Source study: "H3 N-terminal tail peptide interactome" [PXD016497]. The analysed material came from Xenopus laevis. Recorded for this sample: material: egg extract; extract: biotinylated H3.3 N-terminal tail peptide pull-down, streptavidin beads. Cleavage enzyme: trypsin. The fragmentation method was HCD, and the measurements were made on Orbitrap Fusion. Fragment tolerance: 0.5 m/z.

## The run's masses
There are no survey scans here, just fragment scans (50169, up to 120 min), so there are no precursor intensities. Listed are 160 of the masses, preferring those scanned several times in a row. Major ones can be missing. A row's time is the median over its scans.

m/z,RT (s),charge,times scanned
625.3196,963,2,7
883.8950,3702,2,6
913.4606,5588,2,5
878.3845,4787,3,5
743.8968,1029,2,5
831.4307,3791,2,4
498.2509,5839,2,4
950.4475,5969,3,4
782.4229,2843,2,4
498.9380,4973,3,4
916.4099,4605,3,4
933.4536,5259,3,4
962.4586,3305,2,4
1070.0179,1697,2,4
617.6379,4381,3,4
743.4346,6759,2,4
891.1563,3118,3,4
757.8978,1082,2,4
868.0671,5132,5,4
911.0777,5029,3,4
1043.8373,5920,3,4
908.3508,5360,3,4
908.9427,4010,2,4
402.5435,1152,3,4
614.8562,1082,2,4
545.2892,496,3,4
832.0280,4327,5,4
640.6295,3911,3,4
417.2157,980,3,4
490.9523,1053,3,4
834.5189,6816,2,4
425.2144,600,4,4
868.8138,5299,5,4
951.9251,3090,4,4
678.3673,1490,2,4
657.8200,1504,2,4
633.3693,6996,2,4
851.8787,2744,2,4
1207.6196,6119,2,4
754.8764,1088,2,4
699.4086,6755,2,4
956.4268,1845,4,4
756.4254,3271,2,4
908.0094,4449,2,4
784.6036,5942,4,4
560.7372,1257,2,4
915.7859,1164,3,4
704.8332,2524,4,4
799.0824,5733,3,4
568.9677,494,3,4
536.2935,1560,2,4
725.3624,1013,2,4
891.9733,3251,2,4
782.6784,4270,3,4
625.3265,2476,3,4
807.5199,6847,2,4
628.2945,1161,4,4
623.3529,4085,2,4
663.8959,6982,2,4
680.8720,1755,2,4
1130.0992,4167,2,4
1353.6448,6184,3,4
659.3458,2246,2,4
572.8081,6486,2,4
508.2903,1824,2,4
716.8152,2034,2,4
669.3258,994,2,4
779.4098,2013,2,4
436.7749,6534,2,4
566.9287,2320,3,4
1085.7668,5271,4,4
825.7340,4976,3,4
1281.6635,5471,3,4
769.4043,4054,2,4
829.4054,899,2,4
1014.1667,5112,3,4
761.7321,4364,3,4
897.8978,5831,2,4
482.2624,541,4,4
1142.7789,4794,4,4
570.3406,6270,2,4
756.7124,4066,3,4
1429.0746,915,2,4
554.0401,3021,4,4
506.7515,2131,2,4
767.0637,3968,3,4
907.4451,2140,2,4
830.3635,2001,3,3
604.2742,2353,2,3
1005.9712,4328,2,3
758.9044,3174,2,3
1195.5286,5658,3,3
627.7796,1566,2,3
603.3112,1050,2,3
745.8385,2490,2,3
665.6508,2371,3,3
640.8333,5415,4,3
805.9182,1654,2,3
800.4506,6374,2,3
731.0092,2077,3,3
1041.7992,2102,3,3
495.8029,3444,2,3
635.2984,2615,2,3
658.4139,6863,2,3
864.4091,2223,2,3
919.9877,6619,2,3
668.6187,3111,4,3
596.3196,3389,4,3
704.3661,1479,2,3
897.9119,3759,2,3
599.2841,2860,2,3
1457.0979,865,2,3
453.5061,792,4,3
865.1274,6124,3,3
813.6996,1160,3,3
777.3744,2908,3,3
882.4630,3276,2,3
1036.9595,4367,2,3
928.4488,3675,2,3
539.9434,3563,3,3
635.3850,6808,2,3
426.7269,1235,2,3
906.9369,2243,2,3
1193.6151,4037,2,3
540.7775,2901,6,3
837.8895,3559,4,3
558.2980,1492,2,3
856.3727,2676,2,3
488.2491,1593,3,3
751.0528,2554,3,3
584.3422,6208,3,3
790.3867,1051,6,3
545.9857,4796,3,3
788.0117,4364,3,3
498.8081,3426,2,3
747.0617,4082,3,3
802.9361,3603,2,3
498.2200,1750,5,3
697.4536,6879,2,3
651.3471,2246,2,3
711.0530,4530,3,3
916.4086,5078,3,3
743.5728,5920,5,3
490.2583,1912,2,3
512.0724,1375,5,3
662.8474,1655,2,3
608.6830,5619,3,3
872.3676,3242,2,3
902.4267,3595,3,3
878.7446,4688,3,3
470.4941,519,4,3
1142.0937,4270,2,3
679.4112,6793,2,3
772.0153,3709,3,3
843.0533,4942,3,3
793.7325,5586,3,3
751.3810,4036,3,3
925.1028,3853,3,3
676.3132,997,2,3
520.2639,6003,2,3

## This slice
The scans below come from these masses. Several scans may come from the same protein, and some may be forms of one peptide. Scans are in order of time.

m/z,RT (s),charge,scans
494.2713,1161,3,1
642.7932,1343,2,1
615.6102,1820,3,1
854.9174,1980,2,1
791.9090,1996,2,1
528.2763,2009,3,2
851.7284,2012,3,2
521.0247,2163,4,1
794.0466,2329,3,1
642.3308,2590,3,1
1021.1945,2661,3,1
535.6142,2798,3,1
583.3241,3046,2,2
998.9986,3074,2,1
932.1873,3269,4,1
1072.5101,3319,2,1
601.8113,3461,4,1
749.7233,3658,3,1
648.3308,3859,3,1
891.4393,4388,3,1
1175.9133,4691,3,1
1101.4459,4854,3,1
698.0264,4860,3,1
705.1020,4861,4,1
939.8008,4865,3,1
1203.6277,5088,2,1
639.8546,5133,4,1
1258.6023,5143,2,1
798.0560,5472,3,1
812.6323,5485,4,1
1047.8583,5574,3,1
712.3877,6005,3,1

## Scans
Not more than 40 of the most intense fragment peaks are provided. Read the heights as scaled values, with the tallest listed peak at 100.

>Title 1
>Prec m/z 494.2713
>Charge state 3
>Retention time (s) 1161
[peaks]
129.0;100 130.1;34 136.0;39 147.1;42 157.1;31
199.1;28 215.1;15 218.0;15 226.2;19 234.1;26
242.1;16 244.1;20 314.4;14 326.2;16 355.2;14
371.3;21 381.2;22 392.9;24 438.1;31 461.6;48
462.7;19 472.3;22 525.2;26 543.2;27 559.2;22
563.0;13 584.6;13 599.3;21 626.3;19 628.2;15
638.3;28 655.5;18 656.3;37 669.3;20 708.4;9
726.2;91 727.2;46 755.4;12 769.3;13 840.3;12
Ranking:
1) ALKETLVGGSSGFSK (confident, 99%)
Source protein: Histone-binding protein N1/N2 (P06180)
Annotation:
147.1 → y1
234.1 → y2
381.2 → y3
438.1 → y4
525.2 → y5
669.3 → y7
726.2 → y8
543.2 → b5
656.3 → b6
755.4 → b7
129.0 → y1-H2O
326.2 → y7-H2O^2+
638.3 → b6-H2O
157.1 → a2
727.2 → y8 isotope

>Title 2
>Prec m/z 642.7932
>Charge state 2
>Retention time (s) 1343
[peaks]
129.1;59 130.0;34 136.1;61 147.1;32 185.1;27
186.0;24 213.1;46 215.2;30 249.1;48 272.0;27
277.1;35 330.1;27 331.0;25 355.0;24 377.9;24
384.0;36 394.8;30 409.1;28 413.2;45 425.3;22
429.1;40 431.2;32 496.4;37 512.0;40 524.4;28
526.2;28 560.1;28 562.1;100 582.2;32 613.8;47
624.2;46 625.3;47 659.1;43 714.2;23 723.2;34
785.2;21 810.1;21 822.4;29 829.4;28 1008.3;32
Ranking:
1) FEDAVVQSDM[Oxidation]K (confident, 99%)
Source protein: Heat shock 70 kDa protein (hspa8.L, Q7ZTK6)
Annotation:
147.1 → y1
409.1 → y3
624.2 → y5
723.2 → y6
822.4 → y7
1008.3 → y9
277.1 → b2
562.1 → b5
129.1 → y1-H2O
249.1 → a2

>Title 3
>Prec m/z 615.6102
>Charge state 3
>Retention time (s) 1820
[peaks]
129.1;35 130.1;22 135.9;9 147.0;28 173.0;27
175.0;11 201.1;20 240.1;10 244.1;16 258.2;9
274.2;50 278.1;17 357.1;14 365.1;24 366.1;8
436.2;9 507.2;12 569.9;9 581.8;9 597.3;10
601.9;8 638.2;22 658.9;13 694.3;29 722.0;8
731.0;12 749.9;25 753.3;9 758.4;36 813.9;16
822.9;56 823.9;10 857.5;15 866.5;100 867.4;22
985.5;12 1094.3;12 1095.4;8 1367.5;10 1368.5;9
Ranking:
1) LSEQAERYDDMAASMK (confident, 99%)
Source protein: 14-3-3 protein beta/alpha-A (ywhab-a, Q5XHK2) (or a close relative)
Annotation:
147.0 → y1
278.1 → y2
365.1 → y3
436.2 → y4
507.2 → y5
638.2 → y6
753.3 → y7
658.9 → y11^2+
694.3 → y12^2+
758.4 → y13^2+
822.9 → y14^2+
866.5 → y15^2+
201.1 → b2
129.1 → y1-H2O
813.9 → y14-H2O^2+
857.5 → y15-H2O^2+
173.0 → a2
135.9 → immonium Y
366.1 → y3 isotope

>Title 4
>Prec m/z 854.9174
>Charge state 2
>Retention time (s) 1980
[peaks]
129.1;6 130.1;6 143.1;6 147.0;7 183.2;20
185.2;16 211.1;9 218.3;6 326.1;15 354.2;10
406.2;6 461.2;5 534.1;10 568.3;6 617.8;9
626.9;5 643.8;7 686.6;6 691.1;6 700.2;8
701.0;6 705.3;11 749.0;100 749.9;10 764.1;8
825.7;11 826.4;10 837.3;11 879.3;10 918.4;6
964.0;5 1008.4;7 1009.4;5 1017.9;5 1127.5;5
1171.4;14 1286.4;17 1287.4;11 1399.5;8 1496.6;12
Ranking:
1) LVPLDYEDDDKTSAK (confident, 99%)
Source protein: RNA-binding protein 25 (rbm25.S, Q08B25)
Annotation:
147.0 → y1
534.1 → y5
764.1 → y7
879.3 → y8
1008.4 → y9
1171.4 → y10
1286.4 → y11
1399.5 → y12
700.2 → y12^2+
1496.6 → y13
749.0 → y13^2+
129.1 → y1-H2O
691.1 → y12-H2O^2+
185.2 → a2
1009.4 → y9 isotope
1287.4 → y11 isotope

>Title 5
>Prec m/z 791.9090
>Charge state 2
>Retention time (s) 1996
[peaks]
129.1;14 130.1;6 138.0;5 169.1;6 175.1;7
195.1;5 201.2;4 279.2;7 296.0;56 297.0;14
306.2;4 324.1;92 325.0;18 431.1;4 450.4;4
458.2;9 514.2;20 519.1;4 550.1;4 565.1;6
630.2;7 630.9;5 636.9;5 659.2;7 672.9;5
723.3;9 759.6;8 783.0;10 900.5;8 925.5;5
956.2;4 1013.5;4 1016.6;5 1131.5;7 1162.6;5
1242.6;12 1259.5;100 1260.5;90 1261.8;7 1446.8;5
Ranking:
1) HWPFTVVSDGGRPK (probable, 90%)
Source protein: Heat shock 70 kDa protein (hspa8.L, Q7ZTK6)
Annotation:
514.2 → y5
458.2 → y9^2+
1162.6 → y11
1259.5 → y12
630.2 → y12^2+
723.3 → y13^2+
324.1 → b2
129.1 → y1-H2O
1242.6 → y12-NH3
306.2 → b2-H2O
550.1 → b4-H2O
296.0 → a2
783.0 → parent-H2O^2+
1260.5 → y12 isotope

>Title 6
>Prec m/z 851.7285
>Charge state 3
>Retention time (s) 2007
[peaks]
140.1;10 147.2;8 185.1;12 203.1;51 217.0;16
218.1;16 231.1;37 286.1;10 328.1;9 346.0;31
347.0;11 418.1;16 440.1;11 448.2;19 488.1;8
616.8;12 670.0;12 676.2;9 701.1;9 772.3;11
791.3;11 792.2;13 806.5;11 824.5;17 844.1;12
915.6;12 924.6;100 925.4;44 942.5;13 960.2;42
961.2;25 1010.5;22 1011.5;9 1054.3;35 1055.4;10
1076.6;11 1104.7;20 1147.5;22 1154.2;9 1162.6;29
Ranking:
1) TEDTSTAPSTSAEKADGIDIDTEAK (confident, 99%)
Source protein: Histone-binding protein N1/N2 (P06180)
Annotation:
147.2 → y1
218.1 → y2
448.2 → y4
676.2 → y6
791.3 → y7
1076.6 → y10
1147.5 → y11
924.6 → y18^2+
616.8 → y18^3+
960.2 → y19^2+
1010.5 → y20^2+
1054.3 → y21^2+
1104.7 → y22^2+
231.1 → b2
346.0 → b3
915.6 → y18-H2O^2+
328.1 → b3-H2O
203.1 → a2

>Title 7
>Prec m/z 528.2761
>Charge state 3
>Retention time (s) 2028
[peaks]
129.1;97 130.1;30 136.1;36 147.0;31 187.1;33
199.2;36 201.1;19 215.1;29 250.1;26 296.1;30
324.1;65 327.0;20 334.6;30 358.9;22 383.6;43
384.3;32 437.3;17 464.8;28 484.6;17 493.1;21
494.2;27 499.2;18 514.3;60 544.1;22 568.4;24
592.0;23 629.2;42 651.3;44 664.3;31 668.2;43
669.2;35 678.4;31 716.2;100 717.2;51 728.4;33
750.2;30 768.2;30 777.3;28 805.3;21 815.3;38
Ranking:
1) HWPFTVVSDGGRPK (confident, 99%)
Source protein: Heat shock 70 kDa protein (hspa8.L, Q7ZTK6)
Annotation:
147.0 → y1
514.3 → y5
629.2 → y6
716.2 → y7
358.9 → y7^2+
815.3 → y8
324.1 → b2
768.2 → b6
592.0 → b11^2+
499.2 → y10-H2O^2+
717.2 → y7 isotope

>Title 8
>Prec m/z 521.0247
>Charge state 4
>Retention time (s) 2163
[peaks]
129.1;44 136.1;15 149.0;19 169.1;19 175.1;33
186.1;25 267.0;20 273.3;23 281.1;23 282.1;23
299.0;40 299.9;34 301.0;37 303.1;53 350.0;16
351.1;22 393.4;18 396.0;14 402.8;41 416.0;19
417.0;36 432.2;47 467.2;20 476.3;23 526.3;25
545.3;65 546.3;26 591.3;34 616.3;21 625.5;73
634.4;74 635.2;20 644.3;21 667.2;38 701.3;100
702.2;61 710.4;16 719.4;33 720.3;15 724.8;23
Ranking:
1) HEEAISHFTQSIGVIEKR (confident, 99%)
Source protein: Histone-binding protein N1/N2 (P06180)
Annotation:
175.1 → y1
303.1 → y2
432.2 → y3
545.3 → y4
273.3 → y4^2+
644.3 → y5
701.3 → y6
351.1 → y6^2+
267.0 → b2
396.0 → b3
467.2 → b4
667.2 → b6
402.8 → b7^2+
476.3 → b8^2+
634.4 → b11^2+
719.4 → b13^2+
710.4 → b13-H2O^2+
546.3 → y4 isotope

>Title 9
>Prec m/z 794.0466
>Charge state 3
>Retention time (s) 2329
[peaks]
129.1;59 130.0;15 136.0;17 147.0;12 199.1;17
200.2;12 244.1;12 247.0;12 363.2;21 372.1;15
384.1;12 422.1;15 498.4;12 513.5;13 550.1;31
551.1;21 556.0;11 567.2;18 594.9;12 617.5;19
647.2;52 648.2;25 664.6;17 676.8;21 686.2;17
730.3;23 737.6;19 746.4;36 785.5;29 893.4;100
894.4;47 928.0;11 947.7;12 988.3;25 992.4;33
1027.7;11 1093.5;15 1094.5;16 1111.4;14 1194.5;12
Ranking:
1) NKENDENSGPTTTVFVGNISEK (confident, 99%)
Source protein: RNA-binding protein 25 (rbm25.S, Q08B25)
Annotation:
147.0 → y1
363.2 → y3
647.2 → y6
746.4 → y7
893.4 → y8
992.4 → y9
1093.5 → y10
1194.5 → y11
947.7 → y18^2+
372.1 → b3
730.3 → b6
988.3 → b9
129.1 → y1-H2O
686.2 → b13-NH3^2+ or b13-H2O^2+
894.4 → y8 isotope

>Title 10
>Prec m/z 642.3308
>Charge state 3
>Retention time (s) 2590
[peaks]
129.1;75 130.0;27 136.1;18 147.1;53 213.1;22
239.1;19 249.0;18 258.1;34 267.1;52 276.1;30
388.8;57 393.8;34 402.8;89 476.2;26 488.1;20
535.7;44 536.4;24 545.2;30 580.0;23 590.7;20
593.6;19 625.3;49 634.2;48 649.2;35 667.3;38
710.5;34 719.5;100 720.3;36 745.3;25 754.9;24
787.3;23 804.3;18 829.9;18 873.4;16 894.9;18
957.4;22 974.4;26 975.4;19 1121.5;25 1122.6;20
Compared with scan 8, this peptide measures about 156.10 Da lighter. The peaks in common include scan 8's b2, b6, b7^2+, b8^2+, b11^2+ and b13^2+. Moved by the same mass: scan 8's y2 to 147.1 (y1 here), y3 to 276.1 (y2 here), y5 to 488.1 (y4 here), y6 to 545.2 (y5 here).
Ranking:
1) HEEAISHFTQSIGVIEK (confident, 99%)
Source protein: Histone-binding protein N1/N2 (P06180)
Annotation:
147.1 → y1
276.1 → y2
488.1 → y4
545.2 → y5
745.3 → y7
873.4 → y8
974.4 → y9
1121.5 → y10
829.9 → y15^2+
894.9 → y16^2+
267.1 → b2
580.0 → b5
667.3 → b6
804.3 → b7
402.8 → b7^2+
476.2 → b8^2+
590.7 → b10^2+
634.2 → b11^2+
719.5 → b13^2+
593.6 → b16^3+
129.1 → y1-H2O
957.4 → y9-NH3
249.0 → b2-H2O
649.2 → b6-H2O
625.3 → b11-H2O^2+
239.1 → a2
975.4 → y9 isotope
1122.6 → y10 isotope

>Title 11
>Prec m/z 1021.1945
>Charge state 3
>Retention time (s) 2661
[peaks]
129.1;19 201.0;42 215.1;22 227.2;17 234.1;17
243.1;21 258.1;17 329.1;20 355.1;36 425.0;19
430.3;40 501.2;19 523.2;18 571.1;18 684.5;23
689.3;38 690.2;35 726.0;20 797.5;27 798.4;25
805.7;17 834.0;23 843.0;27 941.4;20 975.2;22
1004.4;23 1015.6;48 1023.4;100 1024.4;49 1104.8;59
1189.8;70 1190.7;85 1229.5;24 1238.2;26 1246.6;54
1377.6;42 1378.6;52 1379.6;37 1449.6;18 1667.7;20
Ranking:
1) ELAEQLGLSTADKEKAPGAEPEPAQAPVSK (probable, 90%)
Source protein: Eukaryotic translation initiation factor 3 subunit G-B (eif3g-b, Q641B2)
Annotation:
234.1 → y2
430.3 → y4
501.2 → y5
797.5 → y8
1023.4 → y10
1377.6 → y14
689.3 → y14^2+
975.2 → y19^2+
1104.8 → y22^2+
1189.8 → y24^2+
1246.6 → y25^2+
243.1 → b2
571.1 → b5
684.5 → b6
941.4 → b9
843.0 → b16^2+
129.1 → y1-H2O
834.0 → b16-H2O^2+
215.1 → a2
1449.6 → b29-H2O^2+ or b29-NH3^2+
1015.6 → parent-H2O^3+
1024.4 → y10 isotope

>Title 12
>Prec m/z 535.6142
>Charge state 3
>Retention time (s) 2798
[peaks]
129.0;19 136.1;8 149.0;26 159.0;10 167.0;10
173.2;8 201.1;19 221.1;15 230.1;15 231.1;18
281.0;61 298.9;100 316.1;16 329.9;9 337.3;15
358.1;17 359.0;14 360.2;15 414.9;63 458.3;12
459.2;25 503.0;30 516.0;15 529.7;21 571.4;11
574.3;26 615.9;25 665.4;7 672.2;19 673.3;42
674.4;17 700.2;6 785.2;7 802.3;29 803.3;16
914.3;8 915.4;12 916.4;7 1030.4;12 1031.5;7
Ranking:
1) QFVAEDLEVDVKGR (confident, 99%)
Source protein: Dehydrogenase/reductase (SDR family) member 12 (XELAEV_18013669mg, A0A974DQB8)
Annotation:
360.2 → y3
459.2 → y4
230.1 → y4^2+
574.3 → y5
673.3 → y6
337.3 → y6^2+
802.3 → y7
915.4 → y8
458.3 → y8^2+
1030.4 → y9
615.9 → y11^2+
665.4 → y12^2+
571.4 → y10-H2O^2+
358.1 → b3-NH3
672.2 → b6-H2O
914.3 → b8-H2O
516.0 → y9^2+ or b9^2+
529.7 → parent-H2O^3+
674.4 → y6 isotope
916.4 → y8 isotope

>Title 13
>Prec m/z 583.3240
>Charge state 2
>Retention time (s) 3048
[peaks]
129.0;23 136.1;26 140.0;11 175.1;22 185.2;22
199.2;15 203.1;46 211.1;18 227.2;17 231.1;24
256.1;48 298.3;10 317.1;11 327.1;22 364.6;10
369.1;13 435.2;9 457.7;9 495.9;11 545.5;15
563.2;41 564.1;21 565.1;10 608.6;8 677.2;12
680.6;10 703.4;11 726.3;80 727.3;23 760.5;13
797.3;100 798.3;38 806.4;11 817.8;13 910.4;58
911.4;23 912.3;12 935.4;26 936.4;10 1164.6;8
Ranking:
1) AAILAYGTMVR (confident, 99%)
Source protein: Vitellogenin-A2 (P18709)
Annotation:
175.1 → y1
563.2 → y5
726.3 → y6
797.3 → y7
910.4 → y8
369.1 → b4
256.1 → b3 or y2-H2O
136.1 → immonium Y
727.3 → y6 isotope
798.3 → y7 isotope
911.4 → y8 isotope

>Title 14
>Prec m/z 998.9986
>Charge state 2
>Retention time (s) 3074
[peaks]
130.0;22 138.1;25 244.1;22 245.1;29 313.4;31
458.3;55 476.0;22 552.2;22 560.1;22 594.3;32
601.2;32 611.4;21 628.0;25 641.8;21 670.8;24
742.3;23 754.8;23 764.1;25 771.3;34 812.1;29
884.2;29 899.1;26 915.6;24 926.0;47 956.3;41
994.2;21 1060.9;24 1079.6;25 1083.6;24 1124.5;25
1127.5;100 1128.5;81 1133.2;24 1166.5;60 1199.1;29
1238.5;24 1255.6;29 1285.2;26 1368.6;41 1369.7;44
Ranking:
1) AQNESVIQPDTENLPSVR (probable, 90%)
Source protein: RNA-polymerase II-associated protein 3-like C-terminal domain-containing protein (XELAEV_18033881mg, A0A974CK11)
Annotation:
458.3 → y4
915.6 → y8
1127.5 → y10
1255.6 → y11
1368.6 → y12
742.3 → b7
1238.5 → y11-NH3
611.4 → b6-H2O
1166.5 → b11-NH3
601.2 → a6
1128.5 → y10 isotope
1369.7 → y12 isotope

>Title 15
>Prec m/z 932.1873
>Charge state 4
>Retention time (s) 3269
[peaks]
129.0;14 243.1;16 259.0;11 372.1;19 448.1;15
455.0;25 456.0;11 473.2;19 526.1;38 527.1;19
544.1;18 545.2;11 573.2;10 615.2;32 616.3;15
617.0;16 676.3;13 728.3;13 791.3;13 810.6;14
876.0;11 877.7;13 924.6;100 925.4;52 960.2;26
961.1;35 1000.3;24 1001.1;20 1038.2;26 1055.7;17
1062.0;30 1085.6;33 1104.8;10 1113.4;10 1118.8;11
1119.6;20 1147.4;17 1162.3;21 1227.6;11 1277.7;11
Relative to scan 6, this peptide measures about 1172.56 Da heavier. Recurring here: scan 6's y4, y6, y7, y11, y18^2+, y19^2+ and y22^2+.
Ranking:
1) [Acetyl]-AEETAALSTEKTEDTSTAPSTSAEKADGIDIDTEAK (confident, 99%)
Source protein: Histone-binding protein N1/N2 (P06180)
Annotation:
448.1 → y4
676.3 → y6
791.3 → y7
961.1 → y9
1147.4 → y11
876.0 → y17^2+
924.6 → y18^2+
960.2 → y19^2+
1104.8 → y22^2+
1162.3 → y23^2+
1000.3 → y29^3+
1085.6 → y32^3+
1118.8 → y33^3+
243.1 → b2
372.1 → b3
473.2 → b4
544.1 → b5
615.2 → b6
728.3 → b7
810.6 → b15^2+
129.0 → y1-H2O
455.0 → b4-H2O
526.1 → b5-H2O
616.3 → b6 isotope

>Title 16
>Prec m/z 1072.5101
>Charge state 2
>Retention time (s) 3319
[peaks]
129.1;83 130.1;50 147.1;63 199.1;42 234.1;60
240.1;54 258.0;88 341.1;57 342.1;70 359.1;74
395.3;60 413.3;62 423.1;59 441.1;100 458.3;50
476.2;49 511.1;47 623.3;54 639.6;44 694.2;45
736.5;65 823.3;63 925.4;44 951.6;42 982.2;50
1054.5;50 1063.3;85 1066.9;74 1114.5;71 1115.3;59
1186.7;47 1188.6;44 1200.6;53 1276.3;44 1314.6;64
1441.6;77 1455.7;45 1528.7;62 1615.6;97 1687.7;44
Ranking:
1) QETVASSQQAYQEAFEISK (confident, 99%)
Source protein: 14-3-3 protein beta/alpha-A (ywhab-a, Q5XHK2) (or a close relative)
Annotation:
147.1 → y1
234.1 → y2
476.2 → y4
623.3 → y5
694.2 → y6
823.3 → y7
951.6 → y8
1114.5 → y9
1441.6 → y12
1528.7 → y13
1615.6 → y14
258.0 → b2
359.1 → b3
458.3 → b4
129.1 → y1-H2O
240.1 → b2-H2O
341.1 → b3-H2O
342.1 → b3-NH3
441.1 → b4-NH3
511.1 → b5-H2O
1063.3 → parent-H2O^2+
1115.3 → y9 isotope

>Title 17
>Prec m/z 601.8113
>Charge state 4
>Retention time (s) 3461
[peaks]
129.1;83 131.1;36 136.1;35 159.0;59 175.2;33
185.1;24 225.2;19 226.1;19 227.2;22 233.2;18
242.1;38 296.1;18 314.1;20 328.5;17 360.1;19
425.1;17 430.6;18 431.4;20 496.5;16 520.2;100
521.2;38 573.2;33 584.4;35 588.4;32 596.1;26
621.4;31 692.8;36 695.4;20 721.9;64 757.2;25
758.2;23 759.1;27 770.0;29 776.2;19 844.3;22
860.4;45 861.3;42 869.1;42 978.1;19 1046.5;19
Ranking:
1) IQSPEIKEYNGVWPKDPFTR (possible, 45%)
2) IQSPELKEYNGVWPKDPFTR (possible, 45%)
The sequence fits with Ile and with Leu.
Source protein: Vitellogenin-A2 (P18709)
Annotation, assuming the first:
175.2 → y1
520.2 → y4
860.4 → y7
430.6 → y7^2+
1046.5 → y8
573.2 → y9^2+
869.1 → y14^2+
692.8 → y17^3+
721.9 → y18^3+
242.1 → b2
225.2 → b2-NH3
621.4 → b11-H2O^2+
136.1 → immonium Y
159.0 → immonium W
521.2 → y4 isotope

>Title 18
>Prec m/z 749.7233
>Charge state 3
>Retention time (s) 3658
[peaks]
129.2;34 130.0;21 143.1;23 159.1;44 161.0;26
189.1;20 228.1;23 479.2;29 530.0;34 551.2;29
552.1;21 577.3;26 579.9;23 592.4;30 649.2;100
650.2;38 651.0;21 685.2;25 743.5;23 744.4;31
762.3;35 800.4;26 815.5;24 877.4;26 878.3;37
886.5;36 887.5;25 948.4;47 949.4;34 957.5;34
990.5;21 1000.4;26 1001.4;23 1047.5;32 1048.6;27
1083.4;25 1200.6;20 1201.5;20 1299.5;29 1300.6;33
Ranking:
1) LRTEEQGADTVVWLGISSSAK (probable, 90%)
Source protein: Dehydrogenase/reductase (SDR family) member 12 (XELAEV_18013669mg, A0A974DQB8)
Annotation:
479.2 → y5
649.2 → y7
762.3 → y8
948.4 → y9
1047.5 → y10
1000.4 → b9
551.2 → b10^2+
1200.6 → b11
1299.5 → b12
743.5 → b13^2+
1083.4 → b10-H2O
592.4 → y6 or b11-NH3^2+
159.1 → immonium W
949.4 → y9 isotope
1048.6 → y10 isotope

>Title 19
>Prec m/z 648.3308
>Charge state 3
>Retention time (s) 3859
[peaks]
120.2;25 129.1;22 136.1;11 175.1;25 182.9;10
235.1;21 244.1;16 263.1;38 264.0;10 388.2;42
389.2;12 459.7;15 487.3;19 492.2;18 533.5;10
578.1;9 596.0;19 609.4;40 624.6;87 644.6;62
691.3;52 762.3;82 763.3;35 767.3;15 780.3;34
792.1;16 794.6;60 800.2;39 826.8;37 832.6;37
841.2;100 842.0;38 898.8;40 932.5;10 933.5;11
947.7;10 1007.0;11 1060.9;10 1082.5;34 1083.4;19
Ranking:
1) FDASYDRGVAVAGFVGVGR (confident, 99%)
Source protein: peptidylprolyl isomerase (fkbp10.L, Q9I8P8)
Annotation:
175.1 → y1
388.2 → y4
487.3 → y5
244.1 → y5^2+
691.3 → y7
762.3 → y8
932.5 → y10
841.2 → y17^2+
898.8 → y18^2+
263.1 → b2
1082.5 → b10
235.1 → a2
136.1 → immonium Y
389.2 → y4 isotope
763.3 → y8 isotope
1083.4 → b10 isotope

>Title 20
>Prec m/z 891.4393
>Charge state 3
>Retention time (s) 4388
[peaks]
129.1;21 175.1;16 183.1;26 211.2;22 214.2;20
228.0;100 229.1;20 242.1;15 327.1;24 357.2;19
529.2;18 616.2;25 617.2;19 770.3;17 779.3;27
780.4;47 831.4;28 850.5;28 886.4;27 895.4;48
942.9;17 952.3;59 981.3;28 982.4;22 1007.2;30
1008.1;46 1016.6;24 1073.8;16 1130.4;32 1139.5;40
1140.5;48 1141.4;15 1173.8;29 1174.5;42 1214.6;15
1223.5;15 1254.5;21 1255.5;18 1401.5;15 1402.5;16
Ranking:
1) LNVSDLQLETGTFDGTMAYAQNKR (confident, 99%)
Source protein: Dehydrogenase/reductase (SDR family) member 12 (XELAEV_18013669mg, A0A974DQB8)
Annotation:
175.1 → y1
616.2 → y5
779.3 → y6
850.5 → y7
981.3 → y8
1139.5 → y10
1254.5 → y11
1401.5 → y12
780.4 → y14^2+
831.4 → y15^2+
895.4 → y16^2+
952.3 → y17^2+
1130.4 → y20^2+
1173.8 → y21^2+
1223.5 → y22^2+
228.0 → b2
327.1 → b3
529.2 → b5
770.3 → b7
886.4 → y16-H2O^2+
942.9 → y17-H2O^2+
982.4 → y8 isotope
1255.5 → y11 isotope
1402.5 → y12 isotope

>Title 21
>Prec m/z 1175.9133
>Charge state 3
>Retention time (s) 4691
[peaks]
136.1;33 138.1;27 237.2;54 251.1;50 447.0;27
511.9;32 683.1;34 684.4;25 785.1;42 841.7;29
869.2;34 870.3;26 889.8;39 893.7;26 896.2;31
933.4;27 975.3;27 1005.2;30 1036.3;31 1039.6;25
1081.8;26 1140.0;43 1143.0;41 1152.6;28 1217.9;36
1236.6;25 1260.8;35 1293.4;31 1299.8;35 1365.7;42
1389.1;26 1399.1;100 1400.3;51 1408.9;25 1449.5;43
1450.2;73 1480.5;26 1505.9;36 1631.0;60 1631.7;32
Ranking:
1) TYSYLTPDLWKETVFTKSPYQEYTDHLAK picked at isotope +1 (possible, 60%)
2) TYSYLTPDLWKETVFTKSPYQ[Deamidated]EYTDHLAK (unlikely, 10%)
The extra dalton could be deamidation or an isotope peak.
Source protein: Small ribosomal subunit protein uS5 (rps2.S, A0A1L8EQX4), if the peptide is right
Annotation, assuming the first:
684.4 → y6
683.1 → y11^2+
1143.0 → y19^2+
1236.6 → y20^2+
1399.1 → y23^2+
1449.5 → y24^2+
1505.9 → y25^2+
1631.0 → y27^2+
893.7 → b22^3+
1480.5 → b12-NH3
237.2 → a2
136.1 → immonium Y

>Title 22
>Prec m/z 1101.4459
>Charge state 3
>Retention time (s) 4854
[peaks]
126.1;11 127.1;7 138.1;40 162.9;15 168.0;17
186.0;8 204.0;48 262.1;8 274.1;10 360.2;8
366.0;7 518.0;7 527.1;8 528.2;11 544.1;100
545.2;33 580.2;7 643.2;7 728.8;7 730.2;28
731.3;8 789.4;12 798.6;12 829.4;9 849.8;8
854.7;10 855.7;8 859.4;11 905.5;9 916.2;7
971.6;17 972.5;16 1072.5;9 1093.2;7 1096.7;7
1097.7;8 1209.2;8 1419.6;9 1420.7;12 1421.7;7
Ranking: no reliable match

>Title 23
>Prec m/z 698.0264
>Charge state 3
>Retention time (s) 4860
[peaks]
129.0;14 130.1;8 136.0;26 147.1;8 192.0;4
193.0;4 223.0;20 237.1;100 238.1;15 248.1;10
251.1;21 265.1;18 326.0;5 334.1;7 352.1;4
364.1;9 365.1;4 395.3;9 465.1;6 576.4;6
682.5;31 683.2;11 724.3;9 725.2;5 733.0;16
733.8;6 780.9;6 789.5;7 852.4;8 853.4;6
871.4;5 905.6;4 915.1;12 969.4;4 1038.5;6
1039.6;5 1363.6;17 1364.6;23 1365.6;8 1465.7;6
Ranking:
1) TYSYLTPDLWKETVFTK (confident, 99%)
Source protein: Small ribosomal subunit protein uS5 (rps2.S, A0A1L8EQX4)
Annotation:
147.1 → y1
248.1 → y2
395.3 → y3
724.3 → y6
852.4 → y7
1038.5 → y8
576.4 → y9^2+
1363.6 → y11
682.5 → y11^2+
733.0 → y12^2+
789.5 → y13^2+
871.4 → y14^2+
265.1 → b2
352.1 → b3
129.0 → y1-H2O
905.6 → y15-H2O^2+
334.1 → b3-H2O
237.1 → a2
136.0 → immonium Y
725.2 → y6 isotope
853.4 → y7 isotope

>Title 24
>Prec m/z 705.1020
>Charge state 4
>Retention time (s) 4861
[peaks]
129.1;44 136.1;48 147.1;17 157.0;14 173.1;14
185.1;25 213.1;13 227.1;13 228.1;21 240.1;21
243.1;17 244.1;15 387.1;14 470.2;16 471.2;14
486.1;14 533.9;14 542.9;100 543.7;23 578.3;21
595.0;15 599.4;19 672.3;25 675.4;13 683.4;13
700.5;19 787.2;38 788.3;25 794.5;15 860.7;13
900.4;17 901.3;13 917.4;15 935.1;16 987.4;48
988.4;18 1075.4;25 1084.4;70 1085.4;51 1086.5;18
Ranking:
1) GSIEVLIKEYSSELNAPSLDSDSHAR (probable, 90%)
Source protein: RNA-binding protein 25 (rbm25.S, Q08B25)
Annotation:
470.2 → y4
672.3 → y6
787.2 → y7
900.4 → y8
987.4 → y9
1084.4 → y10
542.9 → y10^2+
578.3 → y11^2+
387.1 → b4
486.1 → b5
599.4 → b6
157.0 → y1-H2O
228.1 → y2-H2O
240.1 → b3-H2O
533.9 → y15^3+ or y10-H2O^2+
136.1 → immonium Y
988.4 → y9 isotope
1085.4 → y10 isotope

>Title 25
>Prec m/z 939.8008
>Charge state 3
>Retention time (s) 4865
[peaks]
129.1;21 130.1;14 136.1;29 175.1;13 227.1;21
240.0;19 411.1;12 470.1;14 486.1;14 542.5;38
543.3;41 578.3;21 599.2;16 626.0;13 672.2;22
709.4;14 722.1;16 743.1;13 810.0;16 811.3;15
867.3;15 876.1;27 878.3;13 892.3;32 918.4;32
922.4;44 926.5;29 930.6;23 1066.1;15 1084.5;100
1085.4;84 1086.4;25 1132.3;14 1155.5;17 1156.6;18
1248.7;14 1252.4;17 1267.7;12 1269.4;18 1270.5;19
The same neutral mass as scan 24, in a different charge state and at about the same time. The peaks in common include that scan's b5, b6, y4, y6, y10, y10^2+ and y11^2+.
Ranking:
1) GSIEVLIKEYSSELNAPSLDSDSHAR (probable, 90%)
Source protein: RNA-binding protein 25 (rbm25.S, Q08B25)
Annotation:
175.1 → y1
470.1 → y4
672.2 → y6
1084.5 → y10
542.5 → y10^2+
1155.5 → y11
578.3 → y11^2+
1269.4 → y12
811.3 → y22^3+
486.1 → b5
599.2 → b6
1132.3 → b10
867.3 → b16^2+
1252.4 → y12-NH3
240.0 → b3-H2O
709.4 → b13-H2O^2+
136.1 → immonium Y
1085.4 → y10 isotope

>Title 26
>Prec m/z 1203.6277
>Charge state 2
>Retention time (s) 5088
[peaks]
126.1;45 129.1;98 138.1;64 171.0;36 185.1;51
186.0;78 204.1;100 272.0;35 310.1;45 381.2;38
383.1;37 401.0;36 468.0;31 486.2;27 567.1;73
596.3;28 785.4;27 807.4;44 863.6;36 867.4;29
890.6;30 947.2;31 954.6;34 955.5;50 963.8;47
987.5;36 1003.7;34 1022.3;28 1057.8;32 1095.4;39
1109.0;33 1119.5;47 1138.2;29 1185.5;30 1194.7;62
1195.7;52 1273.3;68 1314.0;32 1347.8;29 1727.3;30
Ranking:
1) AVTELGAELSNEERNLLSVAYK (probable, 90%)
Source protein: 14-3-3 protein beta/alpha-A (ywhab-a, Q5XHK2) (or a close relative)
Annotation:
310.1 → y2
381.2 → y3
567.1 → y5
947.2 → y17^2+
1003.7 → y18^2+
171.0 → b2
272.0 → b3
401.0 → b4
807.4 → b15^2+
129.1 → y1-H2O
383.1 → b4-H2O
867.4 → b9-NH3
486.2 → a5
1194.7 → parent-H2O^2+

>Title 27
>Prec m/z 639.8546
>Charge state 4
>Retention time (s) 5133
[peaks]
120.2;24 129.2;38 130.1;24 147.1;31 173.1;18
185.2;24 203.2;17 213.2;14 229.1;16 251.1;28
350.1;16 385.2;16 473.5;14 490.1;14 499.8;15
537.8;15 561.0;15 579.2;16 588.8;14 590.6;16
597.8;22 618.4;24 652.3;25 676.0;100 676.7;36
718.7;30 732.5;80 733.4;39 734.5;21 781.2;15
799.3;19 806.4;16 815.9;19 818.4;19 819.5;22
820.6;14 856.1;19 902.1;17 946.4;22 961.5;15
Ranking:
1) HLVMKDVRSAVNLFQEASSLLAK (probable, 90%)
Source protein: Histone-binding protein N1/N2 (P06180)
Annotation:
147.1 → y1
618.4 → y6
818.4 → y8
946.4 → y9
251.1 → b2
350.1 → b3
676.0 → b12^2+
732.5 → b13^2+
537.8 → b14^3+
129.2 → y1-H2O
120.2 → immonium F

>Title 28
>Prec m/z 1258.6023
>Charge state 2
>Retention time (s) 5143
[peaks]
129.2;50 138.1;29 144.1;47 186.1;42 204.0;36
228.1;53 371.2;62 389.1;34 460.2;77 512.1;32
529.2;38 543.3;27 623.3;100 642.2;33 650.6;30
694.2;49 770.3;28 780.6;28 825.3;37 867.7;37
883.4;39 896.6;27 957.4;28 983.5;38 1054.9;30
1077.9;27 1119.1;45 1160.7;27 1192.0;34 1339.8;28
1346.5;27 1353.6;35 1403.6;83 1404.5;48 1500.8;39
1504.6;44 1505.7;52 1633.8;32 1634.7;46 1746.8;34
Against scan 20, this peptide measures about 156.11 Da lighter. Recurring here: that scan's b2, b5 and b7. Shifted by that mass: scan 20's y5 to 460.2 (y4 here), y6 to 623.3 (y5 here), y7 to 694.2 (y6 here), y8 to 825.3 (y7 here), y10 to 983.5 (y9 here).
Ranking:
1) LNVSDLQLETGTFDGTMAYAQNK (confident, 99%)
Source protein: Dehydrogenase/reductase (SDR family) member 12 (XELAEV_18013669mg, A0A974DQB8)
Annotation:
389.1 → y3
460.2 → y4
623.3 → y5
694.2 → y6
825.3 → y7
983.5 → y9
1346.5 → y12
1403.6 → y13
1504.6 → y14
1633.8 → y15
1746.8 → y16
228.1 → b2
529.2 → b5
642.2 → b6
770.3 → b7
883.4 → b8
371.2 → y3-H2O
1404.5 → y13 isotope

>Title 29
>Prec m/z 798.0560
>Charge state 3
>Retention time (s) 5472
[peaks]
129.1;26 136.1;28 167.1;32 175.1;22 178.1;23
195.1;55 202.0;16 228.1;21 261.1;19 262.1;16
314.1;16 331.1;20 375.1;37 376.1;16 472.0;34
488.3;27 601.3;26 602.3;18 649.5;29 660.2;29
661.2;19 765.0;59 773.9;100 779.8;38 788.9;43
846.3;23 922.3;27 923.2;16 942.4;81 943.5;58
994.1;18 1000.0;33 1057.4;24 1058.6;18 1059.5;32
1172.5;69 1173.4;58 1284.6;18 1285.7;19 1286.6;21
Ranking:
1) VQTDSFVSNELDDPDELILSR (confident, 99%)
Source protein: Translation initiation factor eIF2B subunit delta (eif2b4.L, A0A8J1KPQ8)
Annotation:
175.1 → y1
375.1 → y3
488.3 → y4
601.3 → y5
942.4 → y8
472.0 → y8^2+
1057.4 → y9
1172.5 → y10
1285.7 → y11
765.0 → y13^2+
228.1 → b2
922.3 → y16-H2O^2+
660.2 → b6-H2O
846.3 → b8-H2O
943.5 → y8 isotope
1058.6 → y9 isotope
1173.4 → y10 isotope

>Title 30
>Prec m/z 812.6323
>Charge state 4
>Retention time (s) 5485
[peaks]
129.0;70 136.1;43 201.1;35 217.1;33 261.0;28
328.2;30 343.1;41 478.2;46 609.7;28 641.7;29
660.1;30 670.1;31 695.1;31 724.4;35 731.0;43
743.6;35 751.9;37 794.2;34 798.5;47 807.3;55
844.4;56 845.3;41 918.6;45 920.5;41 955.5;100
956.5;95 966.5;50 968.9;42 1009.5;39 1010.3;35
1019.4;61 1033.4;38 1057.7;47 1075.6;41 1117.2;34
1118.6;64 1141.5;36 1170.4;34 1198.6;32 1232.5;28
Ranking:
1) KPWDDFDDVLDLTGGAGQFSQPFSGSHPAR (probable, 90%)
Source protein: Reticulon (Nogo, Q5JBS0)
Annotation:
343.1 → y3
955.5 → y9
1170.4 → y11
751.9 → y14^2+
844.4 → y17^2+
1009.5 → y20^2+
1019.4 → b8
1118.6 → b9

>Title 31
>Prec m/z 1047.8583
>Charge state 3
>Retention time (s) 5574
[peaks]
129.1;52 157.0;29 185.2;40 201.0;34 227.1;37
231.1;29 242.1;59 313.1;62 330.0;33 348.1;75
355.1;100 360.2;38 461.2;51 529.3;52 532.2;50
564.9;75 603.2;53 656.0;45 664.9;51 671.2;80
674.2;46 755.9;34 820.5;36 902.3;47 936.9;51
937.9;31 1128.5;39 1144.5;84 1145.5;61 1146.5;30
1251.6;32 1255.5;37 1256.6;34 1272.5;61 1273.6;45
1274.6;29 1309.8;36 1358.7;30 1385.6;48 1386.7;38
Ranking:
1) AEPEKPPSYEEAVTEVLQNQDLAAALGGSK (probable, 90%)
Source protein: Reticulon (Nogo, Q5JBS0)
Annotation:
348.1 → y4
461.2 → y5
231.1 → y5^2+
532.2 → y6
603.2 → y7
674.2 → y8
902.3 → y10
1144.5 → y12
1272.5 → y13
1385.6 → y14
1358.7 → y26^2+
201.0 → b2
1128.5 → b10
564.9 → b10^2+
664.9 → b12^2+
129.1 → y1-H2O
1145.5 → y12 isotope
1273.6 → y13 isotope
1386.7 → y14 isotope

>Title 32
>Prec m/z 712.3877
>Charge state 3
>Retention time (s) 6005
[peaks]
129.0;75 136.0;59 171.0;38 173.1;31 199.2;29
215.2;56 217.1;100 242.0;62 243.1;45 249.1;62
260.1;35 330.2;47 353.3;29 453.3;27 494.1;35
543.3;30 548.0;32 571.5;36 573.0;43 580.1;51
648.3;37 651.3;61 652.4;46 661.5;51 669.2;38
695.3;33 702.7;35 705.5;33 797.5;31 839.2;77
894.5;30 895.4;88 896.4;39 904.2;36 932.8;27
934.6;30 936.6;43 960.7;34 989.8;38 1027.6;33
Ranking:
1) TDLELQIESLKEELAYLK (probable, 90%)
Source protein: Keratin, type I cytoskeletal 19 (krt19.L, A0A8J0TRW3) (or a close relative)
Annotation:
260.1 → y2
494.1 → y4
839.2 → y14^2+
217.1 → b2
330.2 → b3
129.0 → y1-H2O
199.2 → b2-H2O
136.0 → immonium Y

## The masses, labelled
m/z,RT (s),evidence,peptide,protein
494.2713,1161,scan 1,ALKETLVGGSSGFSK,Histone-binding protein N1/N2 (P06180)
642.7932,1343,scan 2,FEDAVVQSDM[Oxidation]K,hspa8.L
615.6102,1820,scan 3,LSEQAERYDDMAASMK,ywhab-a (or a close relative)
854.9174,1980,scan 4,LVPLDYEDDDKTSAK,rbm25.S
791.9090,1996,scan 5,HWPFTVVSDGGRPK,hspa8.L
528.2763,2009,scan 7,HWPFTVVSDGGRPK,hspa8.L
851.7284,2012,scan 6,TEDTSTAPSTSAEKADGIDIDTEAK,Histone-binding protein N1/N2 (P06180)
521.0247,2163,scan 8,HEEAISHFTQSIGVIEKR,Histone-binding protein N1/N2 (P06180)
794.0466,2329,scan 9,NKENDENSGPTTTVFVGNISEK,rbm25.S
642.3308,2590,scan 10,HEEAISHFTQSIGVIEK,Histone-binding protein N1/N2 (P06180)
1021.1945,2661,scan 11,ELAEQLGLSTADKEKAPGAEPEPAQAPVSK,eif3g-b
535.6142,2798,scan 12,QFVAEDLEVDVKGR,Dehydrogenase/reductase (SDR family) member 12 (A0A974DQB8)
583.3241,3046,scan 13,AAILAYGTMVR,Vitellogenin-A2 (P18709)
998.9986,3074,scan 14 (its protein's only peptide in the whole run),AQNESVIQPDTENLPSVR,RNA-polymerase II-associated protein 3-like C-terminal domain-containing protein (A0A974CK11) (rests on one peptide)
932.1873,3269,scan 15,[Acetyl]-AEETAALSTEKTEDTSTAPSTSAEKADGIDIDTEAK,Histone-binding protein N1/N2 (P06180)
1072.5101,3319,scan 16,QETVASSQQAYQEAFEISK,ywhab-a (or a close relative)
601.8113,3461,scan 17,IQSPEIKEYNGVWPKDPFTR (I or L uncertain),Vitellogenin-A2 (P18709)
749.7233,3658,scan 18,LRTEEQGADTVVWLGISSSAK,Dehydrogenase/reductase (SDR family) member 12 (A0A974DQB8)
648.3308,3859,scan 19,FDASYDRGVAVAGFVGVGR,fkbp10.L
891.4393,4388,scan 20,LNVSDLQLETGTFDGTMAYAQNKR,Dehydrogenase/reductase (SDR family) member 12 (A0A974DQB8)
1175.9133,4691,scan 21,TYSYLTPDLWKETVFTKSPYQEYTDHLAK picked at isotope +1 (uncertain),"rps2.S, if the peptide is right"
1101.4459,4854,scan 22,no label,-
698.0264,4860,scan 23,TYSYLTPDLWKETVFTK,rps2.S
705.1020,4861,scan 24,GSIEVLIKEYSSELNAPSLDSDSHAR,rbm25.S
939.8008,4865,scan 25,GSIEVLIKEYSSELNAPSLDSDSHAR,rbm25.S
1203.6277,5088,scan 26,AVTELGAELSNEERNLLSVAYK,ywhab-a (or a close relative)
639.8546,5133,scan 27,HLVMKDVRSAVNLFQEASSLLAK,Histone-binding protein N1/N2 (P06180)
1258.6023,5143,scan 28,LNVSDLQLETGTFDGTMAYAQNK,Dehydrogenase/reductase (SDR family) member 12 (A0A974DQB8)
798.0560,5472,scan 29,VQTDSFVSNELDDPDELILSR,eif2b4.L
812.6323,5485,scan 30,KPWDDFDDVLDLTGGAGQFSQPFSGSHPAR,Nogo
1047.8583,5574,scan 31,AEPEKPPSYEEAVTEVLQNQDLAAALGGSK,Nogo
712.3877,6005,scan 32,TDLELQIESLKEELAYLK,krt19.L (or a close relative)

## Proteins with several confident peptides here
- Scans 1, 6, 8, 10, 15 and 27: 6 peptides of Histone-binding protein N1/N2 (P06180). These scans cover residues 2-37, 46-68, 415-432 and 485-499 of its 590 residues.
- Scans 2, 5 and 7: 2 peptides of Heat shock 70 kDa protein (hspa8.L, Q7ZTK6). These scans cover residues 78-102 of its 646 residues.
- Scans 3, 16 and 26: 3 peptides of 14-3-3 protein beta/alpha-A (ywhab-a, Q5XHK2). These scans cover residues 12-49 and 139-157 of its 244 residues. Each could also come from a close relative.
- Scans 4, 9, 24 and 25: 3 peptides of RNA-binding protein 25 (rbm25.S, Q08B25). These scans cover residues 74-95, 206-231 and 683-697 of its 814 residues.
- Scans 12, 18, 20 and 28: 4 peptides of Dehydrogenase/reductase (SDR family) member 12 (XELAEV_18013669mg, A0A974DQB8). These scans cover residues 28-41, 183-206 and 252-272 of its 323 residues.
- Scans 13 and 17: 2 peptides of Vitellogenin-A2 (P18709). These scans cover residues 72-91 and 434-444 of its 1807 residues.
- Scans 30 and 31: 2 peptides of Reticulon (Nogo, Q5JBS0). These scans cover residues 27-56 and 542-571 of its 1043 residues.